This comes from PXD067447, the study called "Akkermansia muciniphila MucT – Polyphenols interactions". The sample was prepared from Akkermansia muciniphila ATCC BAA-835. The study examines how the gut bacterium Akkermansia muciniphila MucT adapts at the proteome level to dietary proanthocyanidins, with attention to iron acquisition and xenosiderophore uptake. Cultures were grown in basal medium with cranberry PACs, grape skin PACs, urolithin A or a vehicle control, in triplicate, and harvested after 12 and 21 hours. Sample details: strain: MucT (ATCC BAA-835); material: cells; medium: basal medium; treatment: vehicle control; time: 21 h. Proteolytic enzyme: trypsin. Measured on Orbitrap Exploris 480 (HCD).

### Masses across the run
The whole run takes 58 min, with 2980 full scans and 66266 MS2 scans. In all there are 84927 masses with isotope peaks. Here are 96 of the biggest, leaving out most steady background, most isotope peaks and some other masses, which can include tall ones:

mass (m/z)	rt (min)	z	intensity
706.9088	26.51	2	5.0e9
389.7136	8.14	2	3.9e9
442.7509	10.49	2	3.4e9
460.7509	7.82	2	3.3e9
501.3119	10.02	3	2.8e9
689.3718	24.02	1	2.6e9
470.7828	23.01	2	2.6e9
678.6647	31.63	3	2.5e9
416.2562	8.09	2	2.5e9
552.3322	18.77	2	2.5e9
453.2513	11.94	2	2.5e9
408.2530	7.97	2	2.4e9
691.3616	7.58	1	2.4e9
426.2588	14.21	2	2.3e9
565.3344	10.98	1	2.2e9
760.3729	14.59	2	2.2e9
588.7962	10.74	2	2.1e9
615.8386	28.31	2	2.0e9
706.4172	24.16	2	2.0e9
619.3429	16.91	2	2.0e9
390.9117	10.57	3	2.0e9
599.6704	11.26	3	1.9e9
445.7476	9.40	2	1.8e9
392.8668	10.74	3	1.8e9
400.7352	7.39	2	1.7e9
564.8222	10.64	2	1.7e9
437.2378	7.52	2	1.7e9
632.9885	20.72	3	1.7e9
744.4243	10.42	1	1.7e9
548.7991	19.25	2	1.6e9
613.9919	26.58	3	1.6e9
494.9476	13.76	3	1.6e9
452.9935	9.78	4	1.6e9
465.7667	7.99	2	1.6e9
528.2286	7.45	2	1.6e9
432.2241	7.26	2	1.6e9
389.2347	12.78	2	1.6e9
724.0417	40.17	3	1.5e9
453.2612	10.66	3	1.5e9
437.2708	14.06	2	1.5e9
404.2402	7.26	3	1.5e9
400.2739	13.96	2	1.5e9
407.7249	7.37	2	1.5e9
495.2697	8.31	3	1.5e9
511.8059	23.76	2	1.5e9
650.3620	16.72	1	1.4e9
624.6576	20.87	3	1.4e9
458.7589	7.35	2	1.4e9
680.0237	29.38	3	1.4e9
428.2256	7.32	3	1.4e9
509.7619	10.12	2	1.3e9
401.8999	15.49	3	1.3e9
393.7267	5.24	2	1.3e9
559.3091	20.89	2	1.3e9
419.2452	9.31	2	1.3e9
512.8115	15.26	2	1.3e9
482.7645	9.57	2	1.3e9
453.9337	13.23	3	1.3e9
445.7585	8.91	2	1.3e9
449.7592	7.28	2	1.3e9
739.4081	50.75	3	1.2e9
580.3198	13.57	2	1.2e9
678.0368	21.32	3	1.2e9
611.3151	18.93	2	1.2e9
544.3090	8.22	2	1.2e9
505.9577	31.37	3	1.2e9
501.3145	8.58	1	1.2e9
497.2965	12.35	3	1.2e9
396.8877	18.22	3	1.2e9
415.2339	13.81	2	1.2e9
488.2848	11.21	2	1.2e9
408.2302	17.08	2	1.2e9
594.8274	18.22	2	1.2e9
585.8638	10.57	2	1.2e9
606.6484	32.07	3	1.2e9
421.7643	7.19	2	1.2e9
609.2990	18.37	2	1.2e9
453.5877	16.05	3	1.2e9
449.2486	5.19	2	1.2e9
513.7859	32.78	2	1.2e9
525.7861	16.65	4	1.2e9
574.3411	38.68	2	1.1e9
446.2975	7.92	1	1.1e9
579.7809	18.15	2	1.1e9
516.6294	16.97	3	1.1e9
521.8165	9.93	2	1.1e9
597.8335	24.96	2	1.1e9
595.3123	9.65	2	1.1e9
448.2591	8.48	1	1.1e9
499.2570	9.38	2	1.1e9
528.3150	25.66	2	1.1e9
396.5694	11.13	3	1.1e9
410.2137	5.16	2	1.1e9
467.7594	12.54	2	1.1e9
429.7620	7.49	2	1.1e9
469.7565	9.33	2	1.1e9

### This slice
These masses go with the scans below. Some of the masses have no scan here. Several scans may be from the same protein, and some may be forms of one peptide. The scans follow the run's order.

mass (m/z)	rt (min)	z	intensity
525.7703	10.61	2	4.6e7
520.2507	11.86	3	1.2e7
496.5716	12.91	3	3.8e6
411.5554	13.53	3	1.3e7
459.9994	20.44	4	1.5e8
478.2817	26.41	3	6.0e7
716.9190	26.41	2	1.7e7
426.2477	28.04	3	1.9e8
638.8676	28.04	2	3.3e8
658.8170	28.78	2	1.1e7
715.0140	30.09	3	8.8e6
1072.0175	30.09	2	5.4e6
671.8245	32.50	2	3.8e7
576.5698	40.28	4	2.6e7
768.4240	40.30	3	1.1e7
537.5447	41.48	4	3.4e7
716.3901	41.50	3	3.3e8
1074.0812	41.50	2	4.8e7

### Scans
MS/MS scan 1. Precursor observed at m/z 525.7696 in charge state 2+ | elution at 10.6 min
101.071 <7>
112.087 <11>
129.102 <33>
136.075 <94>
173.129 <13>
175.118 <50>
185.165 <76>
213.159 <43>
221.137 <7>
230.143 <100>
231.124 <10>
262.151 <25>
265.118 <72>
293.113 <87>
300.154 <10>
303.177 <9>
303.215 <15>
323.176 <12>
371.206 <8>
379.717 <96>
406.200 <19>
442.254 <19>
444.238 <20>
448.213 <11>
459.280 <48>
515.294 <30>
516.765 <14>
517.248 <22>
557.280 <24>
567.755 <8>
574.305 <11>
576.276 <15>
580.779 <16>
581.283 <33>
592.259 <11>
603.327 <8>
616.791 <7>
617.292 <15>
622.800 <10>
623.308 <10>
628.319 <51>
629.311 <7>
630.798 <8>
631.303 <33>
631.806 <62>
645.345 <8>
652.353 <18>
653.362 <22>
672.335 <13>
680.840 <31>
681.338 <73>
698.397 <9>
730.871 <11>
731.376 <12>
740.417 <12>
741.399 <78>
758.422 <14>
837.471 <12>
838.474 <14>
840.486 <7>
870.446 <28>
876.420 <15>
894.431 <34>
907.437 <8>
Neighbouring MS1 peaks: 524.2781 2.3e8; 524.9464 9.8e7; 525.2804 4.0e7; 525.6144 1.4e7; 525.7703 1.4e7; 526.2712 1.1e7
Matched peaks:
- 379.72: y6²⁺
- 136.08: Imm-Y
- 293.11: b2
- 741.40: y6-NH3
- 265.12: a2
- 628.32: y5-NH3
- 175.12: y1
- 459.28: y3
- 870.45: y7-NH3
- 557.28: y4-NH3
- 517.25: precursor-NH3²⁺
- 444.24: y7²⁺
- 442.25: y3-NH3
- 406.20: b3
- 876.42: b7
- 758.42: y6
- 516.77: precursor-H2O²⁺
- 740.42: y6-H2O
- 323.18: y5²⁺
- 112.09: Imm-R-NH3
- 574.31: y4
- 592.26: b5
- 300.15: int LAD
- 645.35: y5
- 371.21: y6-NH3²⁺
- 101.07: Imm-Q
Hits: {"YELADQRR": "99%"}
Protein: Methylmalonyl-CoA mutase (Amuc_1984, B2UNS9)

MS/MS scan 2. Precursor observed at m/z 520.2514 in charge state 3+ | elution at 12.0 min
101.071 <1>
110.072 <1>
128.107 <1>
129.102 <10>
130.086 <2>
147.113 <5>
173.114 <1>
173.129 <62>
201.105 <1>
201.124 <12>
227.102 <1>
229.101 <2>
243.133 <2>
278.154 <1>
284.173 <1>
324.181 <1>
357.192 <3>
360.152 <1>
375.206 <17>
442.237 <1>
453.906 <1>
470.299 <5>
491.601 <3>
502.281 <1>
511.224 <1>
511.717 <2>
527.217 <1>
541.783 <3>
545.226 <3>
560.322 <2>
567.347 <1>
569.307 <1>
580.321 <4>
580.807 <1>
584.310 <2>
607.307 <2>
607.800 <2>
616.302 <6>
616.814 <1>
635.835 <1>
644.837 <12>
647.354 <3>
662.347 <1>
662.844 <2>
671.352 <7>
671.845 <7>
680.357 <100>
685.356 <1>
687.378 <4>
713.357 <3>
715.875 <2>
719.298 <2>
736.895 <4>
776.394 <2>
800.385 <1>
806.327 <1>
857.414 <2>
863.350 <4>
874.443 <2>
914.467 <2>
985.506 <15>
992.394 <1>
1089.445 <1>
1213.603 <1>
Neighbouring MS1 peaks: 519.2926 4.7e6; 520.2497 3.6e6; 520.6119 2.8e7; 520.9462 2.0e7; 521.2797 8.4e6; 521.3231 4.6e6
Matched peaks:
- 129.10: y1-H2O
- 470.30: b4
- 147.11: y1
- 863.35: y8
- 545.23: y10²⁺
- 130.09: y1-NH3
- 719.30: y6
- 360.15: y6²⁺
- 992.39: y9
- 442.24: y4
- 284.17: y2
- 110.07: Imm-H
- 806.33: y7
- 1089.45: y10
- 567.35: b5
Hits: {"KLEVPEGSC(pam)CSAHK": "40%"}
Protein: Methylmalonyl-CoA mutase (Amuc_1984, B2UNS9), if the peptide is right

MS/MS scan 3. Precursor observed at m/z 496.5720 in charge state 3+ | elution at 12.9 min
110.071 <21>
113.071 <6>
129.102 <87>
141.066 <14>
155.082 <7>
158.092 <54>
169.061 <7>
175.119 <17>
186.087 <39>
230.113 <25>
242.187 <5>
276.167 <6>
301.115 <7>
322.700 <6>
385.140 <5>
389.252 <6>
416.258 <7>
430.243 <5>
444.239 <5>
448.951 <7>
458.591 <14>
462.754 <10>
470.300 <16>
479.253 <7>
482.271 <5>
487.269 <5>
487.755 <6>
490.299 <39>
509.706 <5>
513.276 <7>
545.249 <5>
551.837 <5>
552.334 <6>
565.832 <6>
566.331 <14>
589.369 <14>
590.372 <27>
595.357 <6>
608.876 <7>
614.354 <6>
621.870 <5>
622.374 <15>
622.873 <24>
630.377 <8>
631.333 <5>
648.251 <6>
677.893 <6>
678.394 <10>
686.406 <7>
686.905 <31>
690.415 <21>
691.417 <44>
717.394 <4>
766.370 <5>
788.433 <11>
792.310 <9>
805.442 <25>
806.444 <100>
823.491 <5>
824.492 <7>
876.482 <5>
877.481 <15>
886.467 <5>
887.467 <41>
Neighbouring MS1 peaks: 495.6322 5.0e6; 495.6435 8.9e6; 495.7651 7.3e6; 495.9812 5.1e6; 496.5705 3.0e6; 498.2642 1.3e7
Matched peaks:
- 129.10: y1-H2O
- 110.07: Imm-H
- 470.30: b4
- 678.39: b6-H2O
- 792.31: y8
- 648.25: y6
- 545.25: y5
- 509.71: y10²⁺
- 242.19: b2
Hits: {"KLEVPEGSCCSAHK": "90%"}
Protein: Methylmalonyl-CoA mutase (Amuc_1984, B2UNS9)
Probable co-eluting peptide: NADTVTITR (2+, m/z 495.77): y1 175.12, b2 186.09, y2 276.17, b3 301.12, y3 389.25, y4 490.30, y5 589.37, y6 690.42, y7 805.44, y8 876.48

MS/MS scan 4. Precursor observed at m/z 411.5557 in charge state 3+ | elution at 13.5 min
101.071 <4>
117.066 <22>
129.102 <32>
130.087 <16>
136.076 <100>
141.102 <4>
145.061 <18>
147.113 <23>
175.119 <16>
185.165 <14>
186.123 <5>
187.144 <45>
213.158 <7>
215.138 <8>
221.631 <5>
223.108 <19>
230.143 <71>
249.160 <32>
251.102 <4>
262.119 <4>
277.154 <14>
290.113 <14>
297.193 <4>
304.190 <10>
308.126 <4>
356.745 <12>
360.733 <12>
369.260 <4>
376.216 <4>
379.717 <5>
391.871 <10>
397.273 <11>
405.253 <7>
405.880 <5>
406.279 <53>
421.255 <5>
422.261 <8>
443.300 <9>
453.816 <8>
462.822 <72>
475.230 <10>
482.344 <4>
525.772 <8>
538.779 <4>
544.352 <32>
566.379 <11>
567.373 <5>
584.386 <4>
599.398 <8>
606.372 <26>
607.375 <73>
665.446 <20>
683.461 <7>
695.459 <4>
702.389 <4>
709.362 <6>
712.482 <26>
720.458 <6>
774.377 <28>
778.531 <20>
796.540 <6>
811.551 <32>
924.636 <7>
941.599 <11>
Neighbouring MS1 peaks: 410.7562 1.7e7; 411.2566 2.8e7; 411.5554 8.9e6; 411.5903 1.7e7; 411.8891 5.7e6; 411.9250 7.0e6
Against scan 1, this peptide measures about 182.12 Da heavier. Shared peaks include scan 1's y1 and y6²⁺. Shifted by that mass: scan 1's b2 to 475.23 (b3 here), b5 to 774.38 (b6 here).
Matched peaks:
- 136.08: Imm-Y
- 230.14: y3²⁺
- 774.38: b6
- 175.12: y1
- 475.23: b3
- 525.77: y8²⁺
- 379.72: y6²⁺
- 221.63: y3-NH3²⁺
- 405.88: precursor-NH3³⁺
- 101.07: Imm-Q
Hits: {"(+26)-RYELADQRR": "60%"}
Protein: Methylmalonyl-CoA mutase (Amuc_1984, B2UNS9), if the peptide is right

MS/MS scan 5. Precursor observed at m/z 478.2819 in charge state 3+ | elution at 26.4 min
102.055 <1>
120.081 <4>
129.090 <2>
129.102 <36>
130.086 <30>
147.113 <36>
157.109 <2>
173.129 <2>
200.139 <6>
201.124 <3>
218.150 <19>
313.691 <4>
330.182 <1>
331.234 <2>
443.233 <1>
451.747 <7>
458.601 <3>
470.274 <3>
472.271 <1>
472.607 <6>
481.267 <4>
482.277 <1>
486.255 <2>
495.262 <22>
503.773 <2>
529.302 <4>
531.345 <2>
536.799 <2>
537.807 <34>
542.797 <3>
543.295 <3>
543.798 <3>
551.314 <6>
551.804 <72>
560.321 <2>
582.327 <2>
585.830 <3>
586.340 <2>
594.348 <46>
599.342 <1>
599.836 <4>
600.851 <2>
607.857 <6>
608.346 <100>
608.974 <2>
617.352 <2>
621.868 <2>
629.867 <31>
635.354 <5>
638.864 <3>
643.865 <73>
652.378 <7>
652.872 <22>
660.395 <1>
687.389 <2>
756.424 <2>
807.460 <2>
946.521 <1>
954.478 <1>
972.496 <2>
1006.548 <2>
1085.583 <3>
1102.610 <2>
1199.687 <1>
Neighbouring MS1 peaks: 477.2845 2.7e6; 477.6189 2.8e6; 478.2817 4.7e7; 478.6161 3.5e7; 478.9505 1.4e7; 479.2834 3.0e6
Matched peaks:
- 608.35: b10²⁺
- 643.87: b11²⁺
- 551.80: b9²⁺
- 129.10: y1-H2O
- 147.11: y1
- 537.81: y9-H2O²⁺
- 629.87: y11-H2O²⁺
- 130.09: y1-NH3
- 495.26: b8²⁺
- 218.15: y2
- 451.75: b7²⁺
- 472.61: precursor-NH3³⁺
- 200.14: y2-H2O
- 635.35: b11-NH3²⁺
- 313.69: b5²⁺
- 599.84: b10-NH3²⁺
- 120.08: Imm-F
- 543.80: b9-NH3²⁺ M+1
- 201.12: y2-NH3
- 543.30: b9-NH3²⁺
- 470.27: b4
- 638.86: y11²⁺
- 542.80: b9-H2O²⁺
- 1085.58: b9-NH3
- 331.23: y3
- 486.26: b8-H2O²⁺
- 807.46: y7
- 972.50: b8-NH3
- 1102.61: b9
- 582.33: y10²⁺
- 531.35: y5
- 756.42: b6-NH3
- 472.27: precursor-H2O³⁺
- 660.40: y6
- 599.34: b10-H2O²⁺
- 482.28: y8²⁺
- 443.23: b7-NH3²⁺
- 946.52: y8-NH3
- 102.06: Imm-E
Hits: {"RLAERFESLLAK": "99%"}
Protein: Methylmalonyl-CoA mutase (Amuc_1984, B2UNS9)

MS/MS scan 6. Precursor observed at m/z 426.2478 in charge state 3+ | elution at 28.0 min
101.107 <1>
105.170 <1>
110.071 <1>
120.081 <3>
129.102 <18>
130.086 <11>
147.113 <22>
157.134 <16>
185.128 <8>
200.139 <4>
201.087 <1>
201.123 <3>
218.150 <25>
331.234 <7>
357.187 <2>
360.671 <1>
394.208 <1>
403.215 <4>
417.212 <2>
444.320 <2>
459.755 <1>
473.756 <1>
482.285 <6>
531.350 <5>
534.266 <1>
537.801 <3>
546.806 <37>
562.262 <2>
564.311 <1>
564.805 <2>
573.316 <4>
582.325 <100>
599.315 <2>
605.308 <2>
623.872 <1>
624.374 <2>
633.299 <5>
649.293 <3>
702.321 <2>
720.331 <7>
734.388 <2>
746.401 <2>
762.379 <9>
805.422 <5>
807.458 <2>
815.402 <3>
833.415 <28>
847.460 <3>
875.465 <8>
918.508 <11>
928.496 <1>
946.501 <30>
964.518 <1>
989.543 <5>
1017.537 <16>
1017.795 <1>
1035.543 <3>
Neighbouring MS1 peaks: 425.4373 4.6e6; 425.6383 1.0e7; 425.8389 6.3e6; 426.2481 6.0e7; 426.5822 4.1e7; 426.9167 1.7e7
Against scan 5, the neutral mass is about 156.10 Da lighter. Recurring here: that scan's y1, y2, y3, y5, y7, y8²⁺ and y10²⁺. Shifted by that mass, divided by the ion's charge: scan 5's b8²⁺ to 417.21 (b7²⁺ here), b9 to 946.50 (b8 here), b9²⁺ to 473.76 (b8²⁺ here).
Matched peaks:
- 582.33: y10²⁺
- 546.81: y9²⁺
- 946.50: b8
- 833.42: b7
- 218.15: y2
- 147.11: y1
- 129.10: y1-H2O
- 157.13: a2
- 130.09: y1-NH3
- 918.51: a8
- 185.13: b2
- 331.23: y3
- 482.29: y8²⁺
- 531.35: y5
- 805.42: a7
- 200.14: y2-H2O
- 573.32: y10-H2O²⁺
- 537.80: y9-H2O²⁺
- 120.08: Imm-F
- 815.40: b7-H2O
- 201.12: y2-NH3
- 807.46: y7
- 562.26: int ERFE
- 357.19: int AER
- 417.21: b7²⁺
- 444.32: y4
- 928.50: b8-H2O
- 473.76: b8²⁺
- 101.11: Imm-K
- 201.09: int AE
Hits: {"LAERFESLLAK": "99%"}
Protein: Methylmalonyl-CoA mutase (Amuc_1984, B2UNS9)

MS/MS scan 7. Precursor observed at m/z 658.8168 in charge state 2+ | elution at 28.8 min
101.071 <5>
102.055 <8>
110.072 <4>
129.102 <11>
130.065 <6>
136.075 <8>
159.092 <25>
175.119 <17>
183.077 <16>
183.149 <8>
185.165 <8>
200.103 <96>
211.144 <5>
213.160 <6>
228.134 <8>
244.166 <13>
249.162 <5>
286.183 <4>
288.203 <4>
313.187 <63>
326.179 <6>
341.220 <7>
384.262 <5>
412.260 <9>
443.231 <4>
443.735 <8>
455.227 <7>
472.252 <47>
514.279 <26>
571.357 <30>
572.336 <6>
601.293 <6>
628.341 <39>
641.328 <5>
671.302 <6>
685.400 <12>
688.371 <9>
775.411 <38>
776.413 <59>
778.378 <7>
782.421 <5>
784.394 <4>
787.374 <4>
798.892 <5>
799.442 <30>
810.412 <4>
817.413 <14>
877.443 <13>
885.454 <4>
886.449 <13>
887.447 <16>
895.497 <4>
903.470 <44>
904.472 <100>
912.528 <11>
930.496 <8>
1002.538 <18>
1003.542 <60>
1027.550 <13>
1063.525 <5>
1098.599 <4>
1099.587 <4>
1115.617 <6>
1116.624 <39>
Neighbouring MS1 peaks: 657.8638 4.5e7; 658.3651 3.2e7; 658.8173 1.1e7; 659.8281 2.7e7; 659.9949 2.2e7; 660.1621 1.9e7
Matched peaks:
- 514.28: y9²⁺
- 817.41: y7
- 244.17: y2
- 1027.55: y9
- 129.10: y1-H2O
- 688.37: y6
- 102.06: Imm-E
- 930.50: y8
Hits: {"CGEPLEMEALPK": "90%"}
Protein: Methylmalonyl-CoA mutase (Amuc_1984, B2UNS9)
Probable co-eluting peptide: AQLVQFGVPAER (2+, m/z 657.86): y1 175.12, b2 200.10, b3 313.19, y4 472.25, y6 628.34, y7 775.41, y8 903.47, y9 1002.54, y10 1115.62

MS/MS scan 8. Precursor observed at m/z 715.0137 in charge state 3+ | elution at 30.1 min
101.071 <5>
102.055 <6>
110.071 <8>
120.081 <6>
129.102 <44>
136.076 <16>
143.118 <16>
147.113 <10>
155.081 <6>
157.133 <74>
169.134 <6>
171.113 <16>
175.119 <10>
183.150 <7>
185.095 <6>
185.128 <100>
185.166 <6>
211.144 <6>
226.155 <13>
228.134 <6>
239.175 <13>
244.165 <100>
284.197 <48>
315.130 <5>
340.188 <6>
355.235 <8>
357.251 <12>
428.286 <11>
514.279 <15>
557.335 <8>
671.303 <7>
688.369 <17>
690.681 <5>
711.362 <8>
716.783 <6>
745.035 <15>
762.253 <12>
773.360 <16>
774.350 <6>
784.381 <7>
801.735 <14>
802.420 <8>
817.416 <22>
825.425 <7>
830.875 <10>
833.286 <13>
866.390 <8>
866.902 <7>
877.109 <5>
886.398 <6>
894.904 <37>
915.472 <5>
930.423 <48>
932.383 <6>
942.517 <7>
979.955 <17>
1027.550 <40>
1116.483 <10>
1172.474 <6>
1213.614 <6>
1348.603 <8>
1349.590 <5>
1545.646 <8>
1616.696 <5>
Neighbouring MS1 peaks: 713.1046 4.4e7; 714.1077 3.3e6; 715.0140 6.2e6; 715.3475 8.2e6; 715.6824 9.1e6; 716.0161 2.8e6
Against scan 7, the neutral mass is about 826.40 Da heavier. Recurring here: scan 7's y2, y6 and y7.
Matched peaks:
- 185.13: b2
- 244.17: y2
- 157.13: a2
- 284.20: b3
- 930.42: y18²⁺
- 129.10: y1-H2O
- 894.90: y17²⁺
- 817.42: y7
- 979.96: y19²⁺
- 688.37: y6
- 773.36: y14²⁺
- 171.11: int VA
- 143.12: int VA-CO
- 226.16: y2-H2O
- 357.25: y3
- 428.29: y4
- 830.88: y15²⁺
- 147.11: y1
- 866.39: y16²⁺
- 355.24: b4
- 557.34: y5
- 183.15: int LP-CO
- 102.06: Imm-E
- 228.13: int VAG
- 211.14: int LP
- 886.40: y17-NH3²⁺
- 315.13: int AGAD
Hits: {"ALVAGADCKCGE(-h2o)P(ox)LEMEALPK": "80%"}
Protein: Methylmalonyl-CoA mutase (Amuc_1984, B2UNS9), if the peptide is right

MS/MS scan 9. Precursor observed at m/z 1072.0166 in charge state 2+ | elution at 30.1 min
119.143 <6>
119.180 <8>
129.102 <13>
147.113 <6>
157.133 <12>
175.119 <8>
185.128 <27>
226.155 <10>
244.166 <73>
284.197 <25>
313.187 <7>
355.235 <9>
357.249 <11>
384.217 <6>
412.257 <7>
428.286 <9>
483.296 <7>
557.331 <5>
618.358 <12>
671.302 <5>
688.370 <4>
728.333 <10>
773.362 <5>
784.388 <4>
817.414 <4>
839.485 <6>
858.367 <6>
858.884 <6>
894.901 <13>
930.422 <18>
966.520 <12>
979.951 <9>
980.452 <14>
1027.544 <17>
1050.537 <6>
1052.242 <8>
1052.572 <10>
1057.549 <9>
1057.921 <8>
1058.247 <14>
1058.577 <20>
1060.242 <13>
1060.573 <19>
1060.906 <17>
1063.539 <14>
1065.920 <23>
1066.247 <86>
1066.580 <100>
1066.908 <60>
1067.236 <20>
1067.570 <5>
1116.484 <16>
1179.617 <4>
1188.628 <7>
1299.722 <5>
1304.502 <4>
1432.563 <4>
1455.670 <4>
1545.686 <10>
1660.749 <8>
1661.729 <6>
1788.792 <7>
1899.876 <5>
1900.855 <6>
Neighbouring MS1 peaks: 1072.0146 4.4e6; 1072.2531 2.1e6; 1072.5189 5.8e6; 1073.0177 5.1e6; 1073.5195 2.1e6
Relative to scan 7, this peptide measures about 826.40 Da heavier. Recurring here: that scan's y2, y6 and y7.
Matched peaks:
- 244.17: y2
- 185.13: b2
- 284.20: b3
- 930.42: y18²⁺
- 980.45: y19²⁺ M+1
- 129.10: y1-H2O
- 894.90: y17²⁺
- 157.13: a2
- 357.25: y3
- 226.16: y2-H2O
- 728.33: b15²⁺
- 979.95: y19²⁺
- 355.24: b4
- 428.29: y4
- 1660.75: y15
- 1788.79: y17
- 412.26: b5
- 483.30: b6
- 858.37: b17²⁺
- 147.11: y1
- 1899.88: b19
- 773.36: y14²⁺
- 557.33: y5
- 688.37: y6
- 817.41: y7
- 1455.67: b15
Hits: {"ALVAGADCKCGE(-h2o)P(ox)LEMEALPK": "90%"}
Protein: Methylmalonyl-CoA mutase (Amuc_1984, B2UNS9)

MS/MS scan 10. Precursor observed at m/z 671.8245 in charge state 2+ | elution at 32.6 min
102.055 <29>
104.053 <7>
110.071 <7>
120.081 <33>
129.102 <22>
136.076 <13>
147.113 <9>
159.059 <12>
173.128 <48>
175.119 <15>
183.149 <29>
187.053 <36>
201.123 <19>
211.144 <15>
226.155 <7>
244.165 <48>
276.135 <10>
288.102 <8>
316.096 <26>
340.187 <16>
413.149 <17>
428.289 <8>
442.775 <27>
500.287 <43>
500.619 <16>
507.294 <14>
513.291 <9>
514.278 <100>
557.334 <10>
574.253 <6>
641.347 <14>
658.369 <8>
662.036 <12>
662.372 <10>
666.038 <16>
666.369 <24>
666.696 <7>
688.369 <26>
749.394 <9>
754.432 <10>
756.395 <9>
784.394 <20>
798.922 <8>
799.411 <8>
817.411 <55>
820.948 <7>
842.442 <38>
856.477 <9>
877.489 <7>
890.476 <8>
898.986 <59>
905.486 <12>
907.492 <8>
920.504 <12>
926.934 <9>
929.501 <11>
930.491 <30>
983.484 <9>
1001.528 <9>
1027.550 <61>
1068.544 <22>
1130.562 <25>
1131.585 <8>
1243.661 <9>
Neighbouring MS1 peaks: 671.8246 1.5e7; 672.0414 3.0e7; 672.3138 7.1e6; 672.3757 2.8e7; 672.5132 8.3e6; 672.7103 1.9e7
Against scan 7, the neutral mass is about 26.02 Da heavier. Shared peaks include scan 7's y2, y6, y7, y8, y9 and y9²⁺.
Matched peaks:
- 514.28: y9²⁺
- 1027.55: y9
- 817.41: y7
- 244.17: y2
- 187.05: b2
- 930.49: y8
- 102.06: Imm-E
- 316.10: b3
- 688.37: y6
- 129.10: y1-H2O
- 413.15: b4
- 340.19: int EPL
- 159.06: a2
- 557.33: y5
- 147.11: y1
- 288.10: a3
- 428.29: y4
- 104.05: Imm-M
- 226.16: y2-H2O
Hits: {"(+26)-CGEPLEMEALPK": "85%"}
Protein: Methylmalonyl-CoA mutase (Amuc_1984, B2UNS9)

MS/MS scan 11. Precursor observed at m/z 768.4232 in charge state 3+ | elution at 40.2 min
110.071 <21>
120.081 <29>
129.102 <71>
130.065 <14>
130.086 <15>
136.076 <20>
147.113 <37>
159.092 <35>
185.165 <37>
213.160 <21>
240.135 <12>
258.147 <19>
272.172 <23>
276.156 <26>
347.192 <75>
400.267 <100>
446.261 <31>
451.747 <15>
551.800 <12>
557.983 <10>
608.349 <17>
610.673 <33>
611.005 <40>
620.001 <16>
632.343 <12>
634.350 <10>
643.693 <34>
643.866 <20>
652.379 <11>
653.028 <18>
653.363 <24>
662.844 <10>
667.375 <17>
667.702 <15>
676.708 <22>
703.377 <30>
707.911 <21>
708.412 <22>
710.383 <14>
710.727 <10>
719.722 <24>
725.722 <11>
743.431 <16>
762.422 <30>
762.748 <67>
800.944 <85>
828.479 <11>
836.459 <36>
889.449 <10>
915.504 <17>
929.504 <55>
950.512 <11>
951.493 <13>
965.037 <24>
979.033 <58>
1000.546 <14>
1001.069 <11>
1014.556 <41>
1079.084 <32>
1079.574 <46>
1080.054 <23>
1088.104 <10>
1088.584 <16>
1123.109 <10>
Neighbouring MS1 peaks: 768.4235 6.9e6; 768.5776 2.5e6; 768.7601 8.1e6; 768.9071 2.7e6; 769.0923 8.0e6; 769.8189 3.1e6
Compared with scan 5, this peptide measures about 870.42 Da heavier. Recurring here: that scan's b7²⁺, b9²⁺, b10²⁺, b11²⁺ and y1. Shifted by that mass: scan 5's y2 to 1088.58 (y10 here).
Matched peaks:
- 800.94: b14²⁺
- 347.19: y3
- 129.10: y1-H2O
- 762.75: precursor-NH3³⁺
- 979.03: b17²⁺
- 929.50: b16²⁺
- 1014.56: b18²⁺
- 147.11: y1
- 836.46: b15²⁺
- 159.09: Imm-W
- 1079.08: b19²⁺
- 446.26: y4
- 703.38: y6
- 762.42: precursor-H2O³⁺
- 120.08: Imm-F
- 276.16: y2
- 708.41: b12²⁺ M+1
- 707.91: b12²⁺
- 643.87: b11²⁺
- 258.15: y2-H2O
- 608.35: b10²⁺
- 743.43: b13²⁺
- 1088.58: y10
- 451.75: b7²⁺
- 130.09: y1-NH3
- 551.80: b9²⁺
- 632.34: y5
- 889.45: y8
Hits: {"RLAERFESLLAKADAWVAEK": "99%"}
Protein: Methylmalonyl-CoA mutase (Amuc_1984, B2UNS9)

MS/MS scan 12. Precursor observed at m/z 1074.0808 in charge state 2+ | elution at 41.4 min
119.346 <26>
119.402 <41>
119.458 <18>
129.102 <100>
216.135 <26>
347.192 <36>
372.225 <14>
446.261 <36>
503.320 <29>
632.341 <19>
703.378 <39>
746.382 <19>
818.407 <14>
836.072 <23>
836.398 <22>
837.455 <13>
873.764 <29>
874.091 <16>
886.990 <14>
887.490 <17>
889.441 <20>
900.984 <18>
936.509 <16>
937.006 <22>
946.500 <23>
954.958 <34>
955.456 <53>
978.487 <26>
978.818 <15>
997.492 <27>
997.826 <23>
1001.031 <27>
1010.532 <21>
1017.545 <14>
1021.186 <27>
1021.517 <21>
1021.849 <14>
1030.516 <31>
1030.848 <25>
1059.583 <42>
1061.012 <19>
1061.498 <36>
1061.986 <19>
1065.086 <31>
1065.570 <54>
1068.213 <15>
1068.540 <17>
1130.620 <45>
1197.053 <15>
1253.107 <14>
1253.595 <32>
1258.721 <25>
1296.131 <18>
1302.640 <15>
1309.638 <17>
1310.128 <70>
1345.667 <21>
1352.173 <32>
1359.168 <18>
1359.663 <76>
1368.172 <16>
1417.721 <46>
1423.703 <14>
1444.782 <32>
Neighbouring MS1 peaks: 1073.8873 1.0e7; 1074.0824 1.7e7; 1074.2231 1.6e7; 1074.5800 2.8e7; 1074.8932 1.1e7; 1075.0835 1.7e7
Compared with scan 11, this peptide measures about 156.10 Da lighter. The peaks in common include scan 11's y3, y4, y5, y6 and y8. Shifted by that mass, divided by the ion's charge: scan 11's b17²⁺ to 900.98 (b16²⁺ here), b18²⁺ to 936.51 (b17²⁺ here), b19²⁺ to 1001.03 (b18²⁺ here).
Matched peaks:
- 129.10: y1-H2O
- 1065.57: precursor-NH3²⁺
- 1130.62: b10
- 1059.58: b9
- 703.38: y6
- 347.19: y3
- 446.26: y4
- 1444.78: b13
- 1001.03: b18²⁺
- 1258.72: b11
- 946.50: b8
- 937.01: b17²⁺ M+1
- 889.44: y8
- 632.34: y5
- 746.38: b6
- 900.98: b16²⁺
- 936.51: b17²⁺
- 1017.55: y9
- 818.41: y7
Hits: {"LAERFESLLAKADAWVAEK": "99%"}
Protein: Methylmalonyl-CoA mutase (Amuc_1984, B2UNS9)

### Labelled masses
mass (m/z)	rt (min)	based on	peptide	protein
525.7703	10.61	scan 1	YELADQRR	Methylmalonyl-CoA mutase (B2UNS9)
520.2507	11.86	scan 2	KLEVPEGSC(pam)CSAHK (only a guess)	Methylmalonyl-CoA mutase (B2UNS9), if the peptide is right
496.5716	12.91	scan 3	KLEVPEGSCCSAHK	Methylmalonyl-CoA mutase (B2UNS9)
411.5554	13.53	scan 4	(+26)-RYELADQRR (uncertain)	Methylmalonyl-CoA mutase (B2UNS9), if the peptide is right
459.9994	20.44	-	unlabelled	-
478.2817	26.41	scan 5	RLAERFESLLAK	Methylmalonyl-CoA mutase (B2UNS9)
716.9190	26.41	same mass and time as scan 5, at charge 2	RLAERFESLLAK	Methylmalonyl-CoA mutase (B2UNS9)
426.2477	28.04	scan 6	LAERFESLLAK	Methylmalonyl-CoA mutase (B2UNS9)
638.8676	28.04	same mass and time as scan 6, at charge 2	LAERFESLLAK	Methylmalonyl-CoA mutase (B2UNS9)
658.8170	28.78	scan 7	CGEPLEMEALPK	Methylmalonyl-CoA mutase (B2UNS9)
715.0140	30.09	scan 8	ALVAGADCKCGE(-h2o)P(ox)LEMEALPK (uncertain)	Methylmalonyl-CoA mutase (B2UNS9), if the peptide is right
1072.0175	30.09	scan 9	ALVAGADCKCGE(-h2o)P(ox)LEMEALPK	Methylmalonyl-CoA mutase (B2UNS9)
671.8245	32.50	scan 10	(+26)-CGEPLEMEALPK	Methylmalonyl-CoA mutase (B2UNS9)
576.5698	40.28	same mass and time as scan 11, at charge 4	RLAERFESLLAKADAWVAEK	Methylmalonyl-CoA mutase (B2UNS9)
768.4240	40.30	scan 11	RLAERFESLLAKADAWVAEK	Methylmalonyl-CoA mutase (B2UNS9)
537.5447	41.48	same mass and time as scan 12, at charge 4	LAERFESLLAKADAWVAEK	Methylmalonyl-CoA mutase (B2UNS9)
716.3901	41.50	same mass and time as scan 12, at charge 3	LAERFESLLAKADAWVAEK	Methylmalonyl-CoA mutase (B2UNS9)
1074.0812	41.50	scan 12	LAERFESLLAKADAWVAEK	Methylmalonyl-CoA mutase (B2UNS9)

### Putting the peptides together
- Scans 1, 3, 5, 6, 7, 9, 10, 11 and 12: 8 peptides of Methylmalonyl-CoA mutase (Amuc_1984, B2UNS9). These scans cover residues 440-447, 463-476, 514-534 and 536-555 of its 684 residues. Scans 2, 4 and 8 may belong here too.